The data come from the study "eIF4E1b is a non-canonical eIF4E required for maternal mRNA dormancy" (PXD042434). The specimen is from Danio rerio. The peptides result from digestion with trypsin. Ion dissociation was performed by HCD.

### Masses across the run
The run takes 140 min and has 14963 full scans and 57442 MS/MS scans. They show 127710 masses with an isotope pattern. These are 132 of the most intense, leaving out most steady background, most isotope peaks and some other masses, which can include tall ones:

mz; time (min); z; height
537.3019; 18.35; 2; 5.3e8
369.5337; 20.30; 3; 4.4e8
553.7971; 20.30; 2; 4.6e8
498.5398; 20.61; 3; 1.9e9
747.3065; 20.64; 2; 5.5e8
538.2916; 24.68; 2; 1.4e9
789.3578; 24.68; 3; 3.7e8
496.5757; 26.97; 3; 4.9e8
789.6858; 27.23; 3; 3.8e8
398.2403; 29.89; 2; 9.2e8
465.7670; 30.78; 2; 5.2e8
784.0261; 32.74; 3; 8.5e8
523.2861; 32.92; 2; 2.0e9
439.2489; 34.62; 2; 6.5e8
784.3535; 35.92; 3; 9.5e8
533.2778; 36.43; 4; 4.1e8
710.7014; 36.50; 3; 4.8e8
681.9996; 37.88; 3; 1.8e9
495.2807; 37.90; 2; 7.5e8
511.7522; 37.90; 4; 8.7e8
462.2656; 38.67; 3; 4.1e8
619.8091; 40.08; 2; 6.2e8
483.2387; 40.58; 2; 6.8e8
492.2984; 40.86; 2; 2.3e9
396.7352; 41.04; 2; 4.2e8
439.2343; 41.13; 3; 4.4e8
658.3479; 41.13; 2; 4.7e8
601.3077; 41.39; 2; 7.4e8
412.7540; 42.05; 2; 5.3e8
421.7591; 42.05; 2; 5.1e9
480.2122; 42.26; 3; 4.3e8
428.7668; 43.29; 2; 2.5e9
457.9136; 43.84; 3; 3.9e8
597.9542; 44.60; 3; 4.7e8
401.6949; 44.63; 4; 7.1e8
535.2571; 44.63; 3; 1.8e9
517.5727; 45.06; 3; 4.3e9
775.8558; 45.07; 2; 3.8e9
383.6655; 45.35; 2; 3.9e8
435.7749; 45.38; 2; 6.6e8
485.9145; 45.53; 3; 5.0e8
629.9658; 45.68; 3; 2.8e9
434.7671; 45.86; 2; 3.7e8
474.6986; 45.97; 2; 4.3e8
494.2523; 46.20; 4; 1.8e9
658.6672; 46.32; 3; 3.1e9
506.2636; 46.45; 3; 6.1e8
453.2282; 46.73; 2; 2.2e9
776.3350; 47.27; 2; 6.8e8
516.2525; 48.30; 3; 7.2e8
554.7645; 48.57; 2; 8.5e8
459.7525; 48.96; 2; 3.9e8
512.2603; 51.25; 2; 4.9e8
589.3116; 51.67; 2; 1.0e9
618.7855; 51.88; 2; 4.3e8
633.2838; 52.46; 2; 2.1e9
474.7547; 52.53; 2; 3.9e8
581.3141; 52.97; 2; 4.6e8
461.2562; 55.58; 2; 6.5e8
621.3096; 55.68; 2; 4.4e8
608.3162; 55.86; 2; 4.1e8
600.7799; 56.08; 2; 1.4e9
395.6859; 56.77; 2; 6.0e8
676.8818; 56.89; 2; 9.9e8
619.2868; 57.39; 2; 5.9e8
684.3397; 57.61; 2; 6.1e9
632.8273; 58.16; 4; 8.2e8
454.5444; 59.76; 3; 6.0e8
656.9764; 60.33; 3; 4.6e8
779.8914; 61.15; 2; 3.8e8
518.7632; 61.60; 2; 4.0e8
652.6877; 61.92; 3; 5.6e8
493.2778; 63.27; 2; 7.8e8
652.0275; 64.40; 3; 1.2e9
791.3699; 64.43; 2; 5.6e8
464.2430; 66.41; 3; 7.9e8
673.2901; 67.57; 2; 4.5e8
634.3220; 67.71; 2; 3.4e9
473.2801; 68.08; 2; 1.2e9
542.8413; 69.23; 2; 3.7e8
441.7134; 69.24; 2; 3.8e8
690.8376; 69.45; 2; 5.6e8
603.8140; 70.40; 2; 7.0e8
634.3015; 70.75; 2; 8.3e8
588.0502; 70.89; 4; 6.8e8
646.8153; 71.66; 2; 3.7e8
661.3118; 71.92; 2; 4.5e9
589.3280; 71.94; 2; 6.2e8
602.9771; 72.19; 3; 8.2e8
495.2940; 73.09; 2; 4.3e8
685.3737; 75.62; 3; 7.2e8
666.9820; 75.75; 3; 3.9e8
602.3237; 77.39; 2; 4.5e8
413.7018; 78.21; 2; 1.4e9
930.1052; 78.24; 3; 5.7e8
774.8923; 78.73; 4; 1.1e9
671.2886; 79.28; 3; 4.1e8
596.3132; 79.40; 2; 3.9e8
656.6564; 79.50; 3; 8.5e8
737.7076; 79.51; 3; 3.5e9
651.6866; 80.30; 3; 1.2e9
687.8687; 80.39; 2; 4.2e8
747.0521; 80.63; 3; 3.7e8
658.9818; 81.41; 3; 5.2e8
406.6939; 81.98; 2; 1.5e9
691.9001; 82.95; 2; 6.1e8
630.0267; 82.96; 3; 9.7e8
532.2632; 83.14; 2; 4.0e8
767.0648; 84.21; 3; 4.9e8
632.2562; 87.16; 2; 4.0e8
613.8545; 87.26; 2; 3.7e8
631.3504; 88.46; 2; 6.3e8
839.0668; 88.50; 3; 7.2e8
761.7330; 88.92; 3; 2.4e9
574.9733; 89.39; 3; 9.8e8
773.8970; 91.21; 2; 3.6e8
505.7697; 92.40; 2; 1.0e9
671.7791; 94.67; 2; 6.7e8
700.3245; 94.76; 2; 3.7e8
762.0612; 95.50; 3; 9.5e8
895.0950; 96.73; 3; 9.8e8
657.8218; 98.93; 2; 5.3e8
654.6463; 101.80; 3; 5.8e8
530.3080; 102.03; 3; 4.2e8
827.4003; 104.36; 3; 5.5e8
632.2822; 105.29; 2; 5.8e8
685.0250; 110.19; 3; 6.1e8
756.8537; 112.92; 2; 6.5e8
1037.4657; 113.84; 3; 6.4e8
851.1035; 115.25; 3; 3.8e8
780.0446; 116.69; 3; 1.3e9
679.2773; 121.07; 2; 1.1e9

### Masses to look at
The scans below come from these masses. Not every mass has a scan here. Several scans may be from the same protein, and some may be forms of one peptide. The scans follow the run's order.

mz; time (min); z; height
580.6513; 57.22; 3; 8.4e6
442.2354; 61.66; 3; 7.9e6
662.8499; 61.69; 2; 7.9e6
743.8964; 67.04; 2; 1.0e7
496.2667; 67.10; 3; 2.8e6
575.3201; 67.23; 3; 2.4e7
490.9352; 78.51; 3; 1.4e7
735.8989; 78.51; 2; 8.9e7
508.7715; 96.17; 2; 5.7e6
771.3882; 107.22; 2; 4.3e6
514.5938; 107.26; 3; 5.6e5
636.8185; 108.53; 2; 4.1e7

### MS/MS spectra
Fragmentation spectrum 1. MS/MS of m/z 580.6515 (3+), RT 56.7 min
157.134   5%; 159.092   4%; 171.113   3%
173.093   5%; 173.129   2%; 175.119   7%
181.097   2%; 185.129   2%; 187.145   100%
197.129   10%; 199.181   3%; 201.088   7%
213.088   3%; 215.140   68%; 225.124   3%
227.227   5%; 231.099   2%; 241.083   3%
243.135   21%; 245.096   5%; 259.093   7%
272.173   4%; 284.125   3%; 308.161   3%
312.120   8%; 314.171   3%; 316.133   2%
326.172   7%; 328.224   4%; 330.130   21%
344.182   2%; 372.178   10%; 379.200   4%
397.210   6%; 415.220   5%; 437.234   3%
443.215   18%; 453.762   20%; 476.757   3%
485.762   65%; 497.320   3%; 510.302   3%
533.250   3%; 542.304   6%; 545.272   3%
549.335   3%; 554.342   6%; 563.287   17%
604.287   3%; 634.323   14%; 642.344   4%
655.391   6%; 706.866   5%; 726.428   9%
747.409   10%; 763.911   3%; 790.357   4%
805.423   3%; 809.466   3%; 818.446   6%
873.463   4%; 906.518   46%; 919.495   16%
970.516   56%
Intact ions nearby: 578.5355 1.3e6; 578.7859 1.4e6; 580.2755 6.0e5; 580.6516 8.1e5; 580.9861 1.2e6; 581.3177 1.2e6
Candidate: TIIEEAIPM(ox)ATGPKPR
ID confidence: 99%
Labelled peaks: 157.134 [internal-AI-CO], 173.093 [internal-AT], 175.119 [y(1)], 185.129 [internal-AI], 187.145 [a(2)], 197.129 [b(2)-H2O], 201.088 [internal-EA], 215.140 [b(2)], 225.124 [internal-IE-H2O], 231.099 [internal-EE-CO], 241.083 [internal-EE-H2O], 243.135 [internal-IE], 245.096 [internal-PM(ox)], 259.093 [internal-EE], 272.173 [y(2)], 312.120 [internal-EEA-H2O], 314.171 [internal-EAI], 316.133 [internal-PM(ox)A], 328.224 [b(3)], 330.130 [internal-EEA], 372.178 [internal-IEE], 437.234 [y(8)++], 443.215 [internal-IEEA], 453.762 [y(9)-CH4SO++], 476.757 [y(9)-H2O++], 485.762 [y(9)++], 497.320 [y(4)], 510.302 [y(10)-CH4SO++], 542.304 [y(10)++], 554.342 [y(5)], 642.344 [y(12)++], 655.391 [y(6)], 706.866 [y(13)++], 726.428 [y(7)], 809.466 [y(8)-CH4SO], 873.463 [y(8)], 906.518 [y(9)-CH4SO], 970.516 [y(9)]

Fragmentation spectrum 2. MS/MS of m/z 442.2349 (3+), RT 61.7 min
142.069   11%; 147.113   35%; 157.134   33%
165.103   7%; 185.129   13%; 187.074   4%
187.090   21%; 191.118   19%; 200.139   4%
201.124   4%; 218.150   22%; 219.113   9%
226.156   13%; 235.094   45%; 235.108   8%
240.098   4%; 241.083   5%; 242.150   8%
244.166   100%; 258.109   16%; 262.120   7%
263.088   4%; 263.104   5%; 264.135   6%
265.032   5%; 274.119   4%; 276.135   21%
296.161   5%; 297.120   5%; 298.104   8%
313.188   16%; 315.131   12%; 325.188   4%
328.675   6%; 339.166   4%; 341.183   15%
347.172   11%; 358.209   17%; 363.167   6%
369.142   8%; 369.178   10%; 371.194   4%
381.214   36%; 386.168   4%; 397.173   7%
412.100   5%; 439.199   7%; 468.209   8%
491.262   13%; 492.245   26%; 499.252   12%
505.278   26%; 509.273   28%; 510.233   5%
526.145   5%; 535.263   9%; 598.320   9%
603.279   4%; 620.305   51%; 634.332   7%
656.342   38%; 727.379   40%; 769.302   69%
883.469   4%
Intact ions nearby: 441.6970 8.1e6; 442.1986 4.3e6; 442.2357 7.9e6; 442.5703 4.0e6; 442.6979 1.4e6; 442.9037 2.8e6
Candidate: ALQEGVAFQYAK
ID confidence: 99%
Labelled peaks: 147.113 [y(1)], 157.134 [a(2)], 185.129 [b(2)], 200.139 [y(2)-H2O], 201.124 [y(2)-NH3], 218.150 [y(2)], 296.161 [b(3)-NH3], 297.120 [internal-QEG-H2O], 313.188 [b(3)], 315.131 [internal-QEG], 328.675 [y(5)++], 347.172 [internal-AFQ], 363.167 [internal-QYA], 371.194 [internal-LQE], 381.214 [y(3)], 439.199 [internal-FQY], 491.262 [y(4)-H2O], 492.245 [y(4)-NH3], 499.252 [b(5)], 509.273 [y(4)], 510.233 [internal-AFQY], 598.320 [b(6)], 656.342 [y(5)], 727.379 [y(6)], 883.469 [y(8)]

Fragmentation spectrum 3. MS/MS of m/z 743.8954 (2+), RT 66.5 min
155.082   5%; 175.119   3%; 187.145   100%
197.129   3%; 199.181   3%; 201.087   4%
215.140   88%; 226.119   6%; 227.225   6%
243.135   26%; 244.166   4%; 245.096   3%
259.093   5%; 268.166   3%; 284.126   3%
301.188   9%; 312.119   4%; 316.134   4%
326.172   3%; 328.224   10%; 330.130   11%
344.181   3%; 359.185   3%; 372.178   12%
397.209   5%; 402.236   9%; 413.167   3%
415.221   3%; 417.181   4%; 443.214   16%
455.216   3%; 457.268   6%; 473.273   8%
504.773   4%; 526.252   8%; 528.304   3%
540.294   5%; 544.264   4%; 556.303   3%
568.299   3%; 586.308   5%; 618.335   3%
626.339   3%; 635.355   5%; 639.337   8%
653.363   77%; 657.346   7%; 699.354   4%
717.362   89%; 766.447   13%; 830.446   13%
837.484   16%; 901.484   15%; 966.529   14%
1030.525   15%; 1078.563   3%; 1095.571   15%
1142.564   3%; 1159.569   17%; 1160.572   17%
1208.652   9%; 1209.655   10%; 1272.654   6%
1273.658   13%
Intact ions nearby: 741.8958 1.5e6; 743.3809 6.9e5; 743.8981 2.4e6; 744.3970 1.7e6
Compared with scan 1, this peptide measures about 253.16 Da lighter. Shared peaks include that scan's b(2) and b(3). Moved by the same mass: scan 1's y(4) to 244.166 (y(2) here), y(5) to 301.188 (y(3) here), y(6) to 402.236 (y(4) here), y(7) to 473.273 (y(5) here), y(9) to 717.362 (y(7) here).
Candidate: TIIEEAIPM(ox)ATGPK
ID confidence: 90%
Next best: TIIEEAIP(ox)MATGPK - 5%
The site of the modification is ambiguous.
Labelled peaks (best match): 155.082 [internal-GP], 187.145 [a(2)], 197.129 [b(2)-H2O], 201.087 [internal-EA], 215.140 [b(2)], 243.135 [internal-IE], 244.166 [y(2)], 245.096 [internal-PM(ox)], 259.093 [internal-EE], 301.188 [y(3)], 312.119 [internal-EEA-H2O], 316.134 [internal-PM(ox)A], 328.224 [b(3)], 330.130 [internal-EEA], 359.185 [y(7)++], 372.178 [internal-IEE], 402.236 [y(4)], 417.181 [internal-PM(ox)AT], 443.214 [internal-IEEA], 457.268 [b(4)], 473.273 [y(5)], 568.299 [b(5)-H2O], 586.308 [b(5)], 639.337 [b(6)-H2O], 653.363 [y(7)-CH4SO], 657.346 [b(6)], 699.354 [y(7)-H2O], 717.362 [y(7)], 766.447 [y(8)-CH4SO], 830.446 [y(8)], 837.484 [y(9)-CH4SO], 901.484 [y(9)], 966.529 [y(10)-CH4SO], 1030.525 [y(10)], 1095.571 [y(11)-CH4SO], 1159.569 [y(11)], 1160.572 [y(11) isotope], 1208.652 [y(12)-CH4SO], 1209.655 [y(12)-CH4SO isotope], 1272.654 [y(12)]

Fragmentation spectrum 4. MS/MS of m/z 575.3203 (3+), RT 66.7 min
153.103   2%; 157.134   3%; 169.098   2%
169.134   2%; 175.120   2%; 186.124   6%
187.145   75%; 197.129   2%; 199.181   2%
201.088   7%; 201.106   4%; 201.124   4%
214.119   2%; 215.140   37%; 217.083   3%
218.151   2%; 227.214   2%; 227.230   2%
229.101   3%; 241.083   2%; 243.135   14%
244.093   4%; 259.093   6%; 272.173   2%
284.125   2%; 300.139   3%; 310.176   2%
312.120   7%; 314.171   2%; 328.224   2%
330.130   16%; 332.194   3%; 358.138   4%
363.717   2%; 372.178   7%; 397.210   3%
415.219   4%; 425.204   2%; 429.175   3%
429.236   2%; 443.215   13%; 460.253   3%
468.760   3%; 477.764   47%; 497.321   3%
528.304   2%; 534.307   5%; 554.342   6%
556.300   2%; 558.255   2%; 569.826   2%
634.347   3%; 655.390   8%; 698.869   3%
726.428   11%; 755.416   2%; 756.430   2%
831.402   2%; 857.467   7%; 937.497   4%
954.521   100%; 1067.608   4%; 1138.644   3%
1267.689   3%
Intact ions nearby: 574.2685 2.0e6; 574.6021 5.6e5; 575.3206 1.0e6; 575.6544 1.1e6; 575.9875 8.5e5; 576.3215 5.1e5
Relative to scan 1, the neutral mass is about 15.99 Da lighter. The peaks in common include scan 1's b(2), b(3), y(1), y(2), y(4), y(5), y(6) and y(7). Moved by the same mass, divided by the ion's charge: that scan's y(8) to 857.467, y(8)++ to 429.236, y(9) to 954.521, y(9)++ to 477.764, y(10)++ to 534.307.
Candidate: TIIEEAIPMATGPKPR
ID confidence: 99%
Labelled peaks: 175.120 [y(1)], 187.145 [a(2)], 197.129 [b(2)-H2O], 201.088 [internal-EA], 201.106 [internal-PM-CO], 215.140 [b(2)], 229.101 [internal-PM], 241.083 [internal-EE-H2O], 243.135 [internal-IE], 259.093 [internal-EE], 272.173 [y(2)], 300.139 [internal-PMA], 312.120 [internal-EEA-H2O], 314.171 [internal-EAI], 328.224 [b(3)], 330.130 [internal-EEA], 363.717 [y(7)++], 372.178 [internal-IEE], 429.236 [y(8)++], 443.215 [internal-IEEA], 468.760 [y(9)-H2O++], 477.764 [y(9)++], 497.321 [y(4)], 534.307 [y(10)++], 554.342 [y(5)], 569.826 [y(11)++], 634.347 [y(12)++], 655.390 [y(6)], 698.869 [y(13)++], 726.428 [y(7)], 755.416 [y(14)++], 857.467 [y(8)], 937.497 [y(9)-NH3], 954.521 [y(9)], 1067.608 [y(10)], 1138.644 [y(11)], 1267.689 [y(12)]

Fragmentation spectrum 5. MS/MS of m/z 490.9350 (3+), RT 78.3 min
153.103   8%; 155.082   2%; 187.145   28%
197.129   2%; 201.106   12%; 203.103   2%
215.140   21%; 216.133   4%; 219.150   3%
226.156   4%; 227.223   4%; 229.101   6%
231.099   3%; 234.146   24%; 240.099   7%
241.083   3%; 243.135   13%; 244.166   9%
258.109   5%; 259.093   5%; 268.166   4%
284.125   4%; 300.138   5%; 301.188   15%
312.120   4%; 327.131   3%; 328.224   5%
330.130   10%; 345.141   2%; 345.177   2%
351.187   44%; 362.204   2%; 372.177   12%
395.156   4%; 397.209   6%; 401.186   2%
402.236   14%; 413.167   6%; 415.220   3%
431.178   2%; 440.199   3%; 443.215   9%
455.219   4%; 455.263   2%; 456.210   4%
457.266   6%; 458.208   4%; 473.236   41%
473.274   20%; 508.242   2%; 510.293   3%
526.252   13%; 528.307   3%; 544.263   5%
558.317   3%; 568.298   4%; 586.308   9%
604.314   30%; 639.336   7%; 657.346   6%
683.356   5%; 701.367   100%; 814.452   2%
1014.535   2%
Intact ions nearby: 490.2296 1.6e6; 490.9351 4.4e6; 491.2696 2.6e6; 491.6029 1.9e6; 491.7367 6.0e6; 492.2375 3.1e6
Against scan 3, this peptide measures about 15.99 Da lighter. Shared peaks include that scan's b(3), b(4), b(5), b(6), y(2), y(3), y(4) and y(5). Moved by the same mass, divided by the ion's charge: scan 3's y(7) to 701.367, y(7)++ to 351.187, y(8) to 814.452, y(10) to 1014.535.
Candidate: TIIEEAIPMATGPK
ID confidence: 99%
Labelled peaks: 155.082 [internal-GP], 187.145 [a(2)], 197.129 [b(2)-H2O], 201.106 [internal-PM-CO], 215.140 [b(2)], 226.156 [y(2)-H2O], 229.101 [internal-PM], 231.099 [internal-EE-CO], 241.083 [internal-EE-H2O], 243.135 [internal-IE], 244.166 [y(2)], 259.093 [internal-EE], 300.138 [internal-PMA], 301.188 [y(3)], 312.120 [internal-EEA-H2O], 328.224 [b(3)], 330.130 [internal-EEA], 351.187 [y(7)++], 372.177 [internal-IEE], 401.186 [internal-PMAT], 402.236 [y(4)], 443.215 [internal-IEEA], 455.263 [y(5)-H2O], 457.266 [b(4)], 458.208 [internal-PMATG], 473.274 [y(5)], 558.317 [a(5)], 568.298 [b(5)-H2O], 586.308 [b(5)], 604.314 [y(6)], 639.336 [b(6)-H2O], 657.346 [b(6)], 683.356 [y(7)-H2O], 701.367 [y(7)], 814.452 [y(8)], 1014.535 [y(10)]

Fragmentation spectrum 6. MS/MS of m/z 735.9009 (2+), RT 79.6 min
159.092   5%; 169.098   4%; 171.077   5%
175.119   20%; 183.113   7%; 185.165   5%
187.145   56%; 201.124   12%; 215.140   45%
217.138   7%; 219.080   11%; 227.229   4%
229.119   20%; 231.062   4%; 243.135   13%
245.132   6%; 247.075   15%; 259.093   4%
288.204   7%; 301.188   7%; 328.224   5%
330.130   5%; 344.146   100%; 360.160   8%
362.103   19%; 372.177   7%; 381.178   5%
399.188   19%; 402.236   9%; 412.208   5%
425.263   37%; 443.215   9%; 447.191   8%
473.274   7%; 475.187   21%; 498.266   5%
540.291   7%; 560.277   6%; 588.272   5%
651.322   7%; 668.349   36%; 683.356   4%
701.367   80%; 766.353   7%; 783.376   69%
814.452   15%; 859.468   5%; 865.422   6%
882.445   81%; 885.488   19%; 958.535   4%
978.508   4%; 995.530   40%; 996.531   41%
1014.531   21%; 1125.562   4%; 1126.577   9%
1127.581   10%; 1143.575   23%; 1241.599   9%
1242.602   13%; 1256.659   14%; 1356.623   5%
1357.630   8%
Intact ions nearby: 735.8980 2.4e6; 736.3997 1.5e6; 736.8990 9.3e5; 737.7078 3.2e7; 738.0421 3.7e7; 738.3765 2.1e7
Same neutral mass as scan 5, at another charge. Shared peaks include that scan's b(2), b(3), y(3), y(4), y(5), y(7), y(8) and y(10).
Candidate: TIIEEAIPMATGPK
ID confidence: 99%
Labelled peaks: 187.145 [a(2)], 215.140 [b(2)], 301.188 [y(3)], 328.224 [b(3)], 330.130 [internal-EEA], 372.177 [internal-IEE], 402.236 [y(4)], 443.215 [internal-IEEA], 473.274 [y(5)], 683.356 [y(7)-H2O], 701.367 [y(7)], 814.452 [y(8)], 885.488 [y(9)], 1014.531 [y(10)], 1125.562 [y(11)-H2O], 1143.575 [y(11)], 1256.659 [y(12)]

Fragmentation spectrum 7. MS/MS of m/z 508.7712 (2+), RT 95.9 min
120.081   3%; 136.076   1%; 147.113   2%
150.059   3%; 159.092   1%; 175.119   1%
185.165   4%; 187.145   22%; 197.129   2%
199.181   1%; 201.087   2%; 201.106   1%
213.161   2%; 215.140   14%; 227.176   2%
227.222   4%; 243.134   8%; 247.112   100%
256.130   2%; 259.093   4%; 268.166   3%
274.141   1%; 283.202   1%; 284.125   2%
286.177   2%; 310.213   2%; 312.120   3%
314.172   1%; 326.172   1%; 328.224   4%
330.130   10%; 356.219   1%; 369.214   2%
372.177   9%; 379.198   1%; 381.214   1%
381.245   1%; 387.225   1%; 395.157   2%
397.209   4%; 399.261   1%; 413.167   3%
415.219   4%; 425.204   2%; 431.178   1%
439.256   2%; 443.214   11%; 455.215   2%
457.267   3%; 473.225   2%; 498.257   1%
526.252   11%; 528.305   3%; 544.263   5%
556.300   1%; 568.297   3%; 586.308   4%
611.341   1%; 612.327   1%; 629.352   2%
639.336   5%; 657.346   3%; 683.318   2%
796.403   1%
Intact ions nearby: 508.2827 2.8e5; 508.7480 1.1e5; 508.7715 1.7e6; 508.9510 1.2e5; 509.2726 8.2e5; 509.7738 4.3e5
Relative to scan 5, the neutral mass is about 454.26 Da lighter. Recurring here: scan 5's b(2), b(3), b(4), b(5) and b(6). Shifted by that mass: scan 5's y(6) to 150.059 (y(1) here), y(7) to 247.112 (y(2) here).
Candidate: TIIEEAIPM
ID confidence: 99%
Labelled peaks: 150.059 [y(1)], 187.145 [a(2)], 197.129 [b(2)-H2O], 199.181 [internal-II-CO], 201.087 [internal-EA], 215.140 [b(2)], 227.176 [internal-II], 243.134 [internal-IE], 247.112 [y(2)], 259.093 [internal-EE], 310.213 [b(3)-H2O], 312.120 [internal-EEA-H2O], 314.172 [internal-EAI], 328.224 [b(3)], 330.130 [internal-EEA], 356.219 [internal-IIE], 372.177 [internal-IEE], 439.256 [b(4)-H2O], 443.214 [internal-IEEA], 457.267 [b(4)], 568.297 [b(5)-H2O], 586.308 [b(5)], 629.352 [a(6)], 639.336 [b(6)-H2O], 657.346 [b(6)]

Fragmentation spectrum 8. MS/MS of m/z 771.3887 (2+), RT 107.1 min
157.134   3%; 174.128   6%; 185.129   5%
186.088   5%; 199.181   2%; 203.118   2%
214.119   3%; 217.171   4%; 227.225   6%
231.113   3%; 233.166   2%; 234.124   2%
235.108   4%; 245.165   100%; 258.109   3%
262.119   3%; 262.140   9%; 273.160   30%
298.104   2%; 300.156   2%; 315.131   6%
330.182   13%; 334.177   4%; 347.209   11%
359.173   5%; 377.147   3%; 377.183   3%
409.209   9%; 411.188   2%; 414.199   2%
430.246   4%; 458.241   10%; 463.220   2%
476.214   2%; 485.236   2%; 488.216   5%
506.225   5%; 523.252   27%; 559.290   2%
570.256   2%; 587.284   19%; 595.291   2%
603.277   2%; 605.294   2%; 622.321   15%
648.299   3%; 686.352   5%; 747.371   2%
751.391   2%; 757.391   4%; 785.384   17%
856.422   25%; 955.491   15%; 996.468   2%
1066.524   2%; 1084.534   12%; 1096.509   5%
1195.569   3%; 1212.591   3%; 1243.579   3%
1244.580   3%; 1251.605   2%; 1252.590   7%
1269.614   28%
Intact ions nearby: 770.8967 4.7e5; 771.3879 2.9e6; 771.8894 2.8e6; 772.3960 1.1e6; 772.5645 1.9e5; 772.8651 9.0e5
Candidate: (+26)-VFGQEVAYVNFDK
ID confidence: 80%
Next best: something else - 20%
Labelled peaks: 186.088 [internal-GQ], 214.119 [internal-VN], 234.124 [internal-NF-CO], 235.108 [internal-AY], 245.165 [a(2)], 258.109 [internal-QE], 262.119 [internal-NF], 262.140 [y(2)], 273.160 [b(2)], 300.156 [internal-EVA], 315.131 [internal-GQE], 330.182 [b(3)], 334.177 [internal-VAY], 377.147 [internal-NFD], 377.183 [internal-YVN], 409.209 [y(3)], 414.199 [internal-GQEV], 430.246 [a(4)], 458.241 [b(4)], 463.220 [internal-EVAY], 476.214 [internal-VNFD], 506.225 [y(4)-NH3], 523.252 [y(4)], 559.290 [a(5)], 570.256 [b(5)-NH3], 587.284 [b(5)], 605.294 [y(5)-NH3], 622.321 [y(5)], 686.352 [b(6)], 757.391 [b(7)], 785.384 [y(6)], 856.422 [y(7)], 955.491 [y(8)], 1066.524 [y(9)-H2O], 1084.534 [y(9)], 1195.569 [y(10)-NH3], 1212.591 [y(10)], 1251.605 [y(11)-H2O], 1252.590 [y(11)-NH3], 1269.614 [y(11)]

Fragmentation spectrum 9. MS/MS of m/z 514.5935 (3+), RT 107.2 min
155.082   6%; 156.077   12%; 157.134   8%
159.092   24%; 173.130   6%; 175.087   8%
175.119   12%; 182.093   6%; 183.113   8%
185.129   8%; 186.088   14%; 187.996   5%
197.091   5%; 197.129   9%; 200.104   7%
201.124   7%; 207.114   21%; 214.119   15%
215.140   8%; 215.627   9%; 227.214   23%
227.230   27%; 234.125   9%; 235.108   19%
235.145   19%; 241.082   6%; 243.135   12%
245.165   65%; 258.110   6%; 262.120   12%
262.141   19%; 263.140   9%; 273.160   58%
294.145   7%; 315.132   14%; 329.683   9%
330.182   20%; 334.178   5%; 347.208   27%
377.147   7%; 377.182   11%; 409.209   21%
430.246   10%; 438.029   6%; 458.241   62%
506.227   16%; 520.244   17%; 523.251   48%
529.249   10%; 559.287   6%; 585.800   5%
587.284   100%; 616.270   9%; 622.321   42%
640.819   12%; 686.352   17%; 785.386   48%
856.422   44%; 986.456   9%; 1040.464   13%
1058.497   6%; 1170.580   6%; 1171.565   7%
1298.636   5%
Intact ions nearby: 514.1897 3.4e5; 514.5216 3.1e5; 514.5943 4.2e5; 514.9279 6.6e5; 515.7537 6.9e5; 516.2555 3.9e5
Candidate: (+26)-VFGQEVAYVNFDK
ID confidence: 90%
Labelled peaks: 186.088 [internal-GQ], 207.114 [internal-AY-CO], 214.119 [internal-VN], 234.125 [internal-NF-CO], 235.108 [internal-AY], 235.145 [internal-YV-CO], 245.165 [a(2)], 258.110 [internal-QE], 262.120 [internal-NF], 262.141 [y(2)], 263.140 [internal-YV], 273.160 [b(2)], 315.132 [internal-GQE], 330.182 [b(3)], 334.178 [internal-VAY], 377.147 [internal-NFD], 377.182 [internal-YVN], 409.209 [y(3)], 430.246 [a(4)], 458.241 [b(4)], 506.227 [y(4)-NH3], 523.251 [y(4)], 559.287 [a(5)], 587.284 [b(5)], 622.321 [y(5)], 686.352 [b(6)], 785.386 [y(6)], 856.422 [y(7)]

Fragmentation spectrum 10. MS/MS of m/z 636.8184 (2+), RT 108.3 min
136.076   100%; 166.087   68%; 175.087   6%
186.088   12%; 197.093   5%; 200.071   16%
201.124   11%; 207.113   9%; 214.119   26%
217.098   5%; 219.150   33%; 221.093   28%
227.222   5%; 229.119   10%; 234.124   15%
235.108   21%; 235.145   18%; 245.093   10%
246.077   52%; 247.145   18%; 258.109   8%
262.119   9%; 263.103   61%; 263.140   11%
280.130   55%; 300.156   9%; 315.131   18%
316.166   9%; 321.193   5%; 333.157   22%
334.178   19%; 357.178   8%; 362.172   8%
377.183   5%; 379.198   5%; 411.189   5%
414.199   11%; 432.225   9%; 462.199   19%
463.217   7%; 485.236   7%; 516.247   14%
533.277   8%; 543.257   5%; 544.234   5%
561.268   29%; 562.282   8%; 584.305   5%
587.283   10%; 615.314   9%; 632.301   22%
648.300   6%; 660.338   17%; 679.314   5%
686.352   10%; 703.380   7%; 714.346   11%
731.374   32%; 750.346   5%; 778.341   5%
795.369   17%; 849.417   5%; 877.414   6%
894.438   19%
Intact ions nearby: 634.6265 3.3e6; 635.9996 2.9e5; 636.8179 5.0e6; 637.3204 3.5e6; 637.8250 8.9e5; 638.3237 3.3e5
Candidate: VFGQEVAYVNF
ID confidence: 99%
Labelled peaks: 136.076 [Y immonium], 166.087 [y(1)], 186.088 [internal-GQ], 201.124 [internal-EV-CO], 207.113 [internal-AY-CO], 214.119 [internal-VN], 219.150 [a(2)], 229.119 [internal-EV], 235.108 [internal-AY], 235.145 [internal-YV-CO], 247.145 [b(2)], 258.109 [internal-QE], 262.119 [y(2)-H2O], 263.103 [y(2)-NH3], 263.140 [internal-YV], 280.130 [y(2)], 300.156 [internal-EVA], 315.131 [internal-GQE], 333.157 [internal-FGQ], 334.178 [internal-VAY], 357.178 [internal-QEV], 362.172 [y(3)-NH3], 377.183 [internal-YVN], 379.198 [y(3)], 414.199 [internal-GQEV], 432.225 [b(4)], 462.199 [internal-FGQE], 463.217 [internal-EVAY], 533.277 [a(5)], 543.257 [b(5)-H2O], 561.268 [b(5)], 660.338 [b(6)], 703.380 [a(7)], 714.346 [b(7)-NH3], 731.374 [b(7)], 877.414 [b(8)-NH3], 894.438 [b(8)]

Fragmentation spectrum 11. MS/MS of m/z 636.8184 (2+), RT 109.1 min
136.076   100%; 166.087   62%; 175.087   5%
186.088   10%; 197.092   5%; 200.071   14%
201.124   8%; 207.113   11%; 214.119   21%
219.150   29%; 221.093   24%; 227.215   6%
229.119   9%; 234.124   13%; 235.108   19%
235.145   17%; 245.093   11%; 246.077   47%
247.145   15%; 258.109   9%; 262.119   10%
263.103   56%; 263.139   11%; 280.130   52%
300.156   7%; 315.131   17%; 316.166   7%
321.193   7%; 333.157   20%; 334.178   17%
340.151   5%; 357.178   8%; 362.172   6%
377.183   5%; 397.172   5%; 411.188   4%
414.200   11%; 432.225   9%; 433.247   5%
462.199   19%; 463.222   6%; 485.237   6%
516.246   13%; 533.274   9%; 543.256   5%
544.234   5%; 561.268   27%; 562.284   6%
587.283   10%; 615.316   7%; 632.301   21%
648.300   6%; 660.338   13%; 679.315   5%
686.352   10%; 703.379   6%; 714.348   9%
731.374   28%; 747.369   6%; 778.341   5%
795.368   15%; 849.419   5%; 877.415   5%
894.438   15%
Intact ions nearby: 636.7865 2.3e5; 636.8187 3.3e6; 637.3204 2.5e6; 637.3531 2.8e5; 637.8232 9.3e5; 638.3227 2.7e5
The same precursor as scan 10. Shared peaks include scan 10's b(2), b(4), b(5), b(6), b(7), b(8), y(1) and y(2).
Candidate: VFGQEVAYVNF
ID confidence: 99%
Labelled peaks: 136.076 [Y immonium], 166.087 [y(1)], 186.088 [internal-GQ], 201.124 [internal-EV-CO], 207.113 [internal-AY-CO], 214.119 [internal-VN], 219.150 [a(2)], 229.119 [internal-EV], 235.108 [internal-AY], 235.145 [internal-YV-CO], 247.145 [b(2)], 258.109 [internal-QE], 262.119 [y(2)-H2O], 263.103 [y(2)-NH3], 263.139 [internal-YV], 280.130 [y(2)], 300.156 [internal-EVA], 315.131 [internal-GQE], 333.157 [internal-FGQ], 334.178 [internal-VAY], 357.178 [internal-QEV], 362.172 [y(3)-NH3], 377.183 [internal-YVN], 414.200 [internal-GQEV], 432.225 [b(4)], 433.247 [internal-VAYV], 462.199 [internal-FGQE], 463.222 [internal-EVAY], 533.274 [a(5)], 543.256 [b(5)-H2O], 561.268 [b(5)], 660.338 [b(6)], 703.379 [a(7)], 714.348 [b(7)-NH3], 731.374 [b(7)], 877.415 [b(8)-NH3], 894.438 [b(8)]

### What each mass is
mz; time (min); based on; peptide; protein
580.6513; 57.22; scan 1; TIIEEAIPM(ox)ATGPKPR; vtg1
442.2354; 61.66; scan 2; ALQEGVAFQYAK; vtg1
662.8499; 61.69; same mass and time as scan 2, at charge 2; ALQEGVAFQYAK; vtg1
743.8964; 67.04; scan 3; TIIEEAIPM(ox)ATGPK (site uncertain); vtg1
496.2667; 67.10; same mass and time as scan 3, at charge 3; TIIEEAIPM(ox)ATGPK (site uncertain); vtg1
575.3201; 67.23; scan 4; TIIEEAIPMATGPKPR; vtg1
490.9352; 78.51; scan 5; TIIEEAIPMATGPK; vtg1
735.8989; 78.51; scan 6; TIIEEAIPMATGPK; vtg1
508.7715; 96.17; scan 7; TIIEEAIPM; vtg1
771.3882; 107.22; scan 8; (+26)-VFGQEVAYVNFDK (uncertain); vtg1, if the peptide is right
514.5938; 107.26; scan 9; (+26)-VFGQEVAYVNFDK; vtg1
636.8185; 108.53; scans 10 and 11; VFGQEVAYVNF; vtg1

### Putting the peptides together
- Scans 1, 2, 3, 4, 5, 6, 7, 9, 10 and 11: 6 peptides of Vitellogenin 1 (vtg1, Q1LWN2). These scans cover residues 733-761 and 770-781 of its 1362 residues. Scan 8 may belong here too.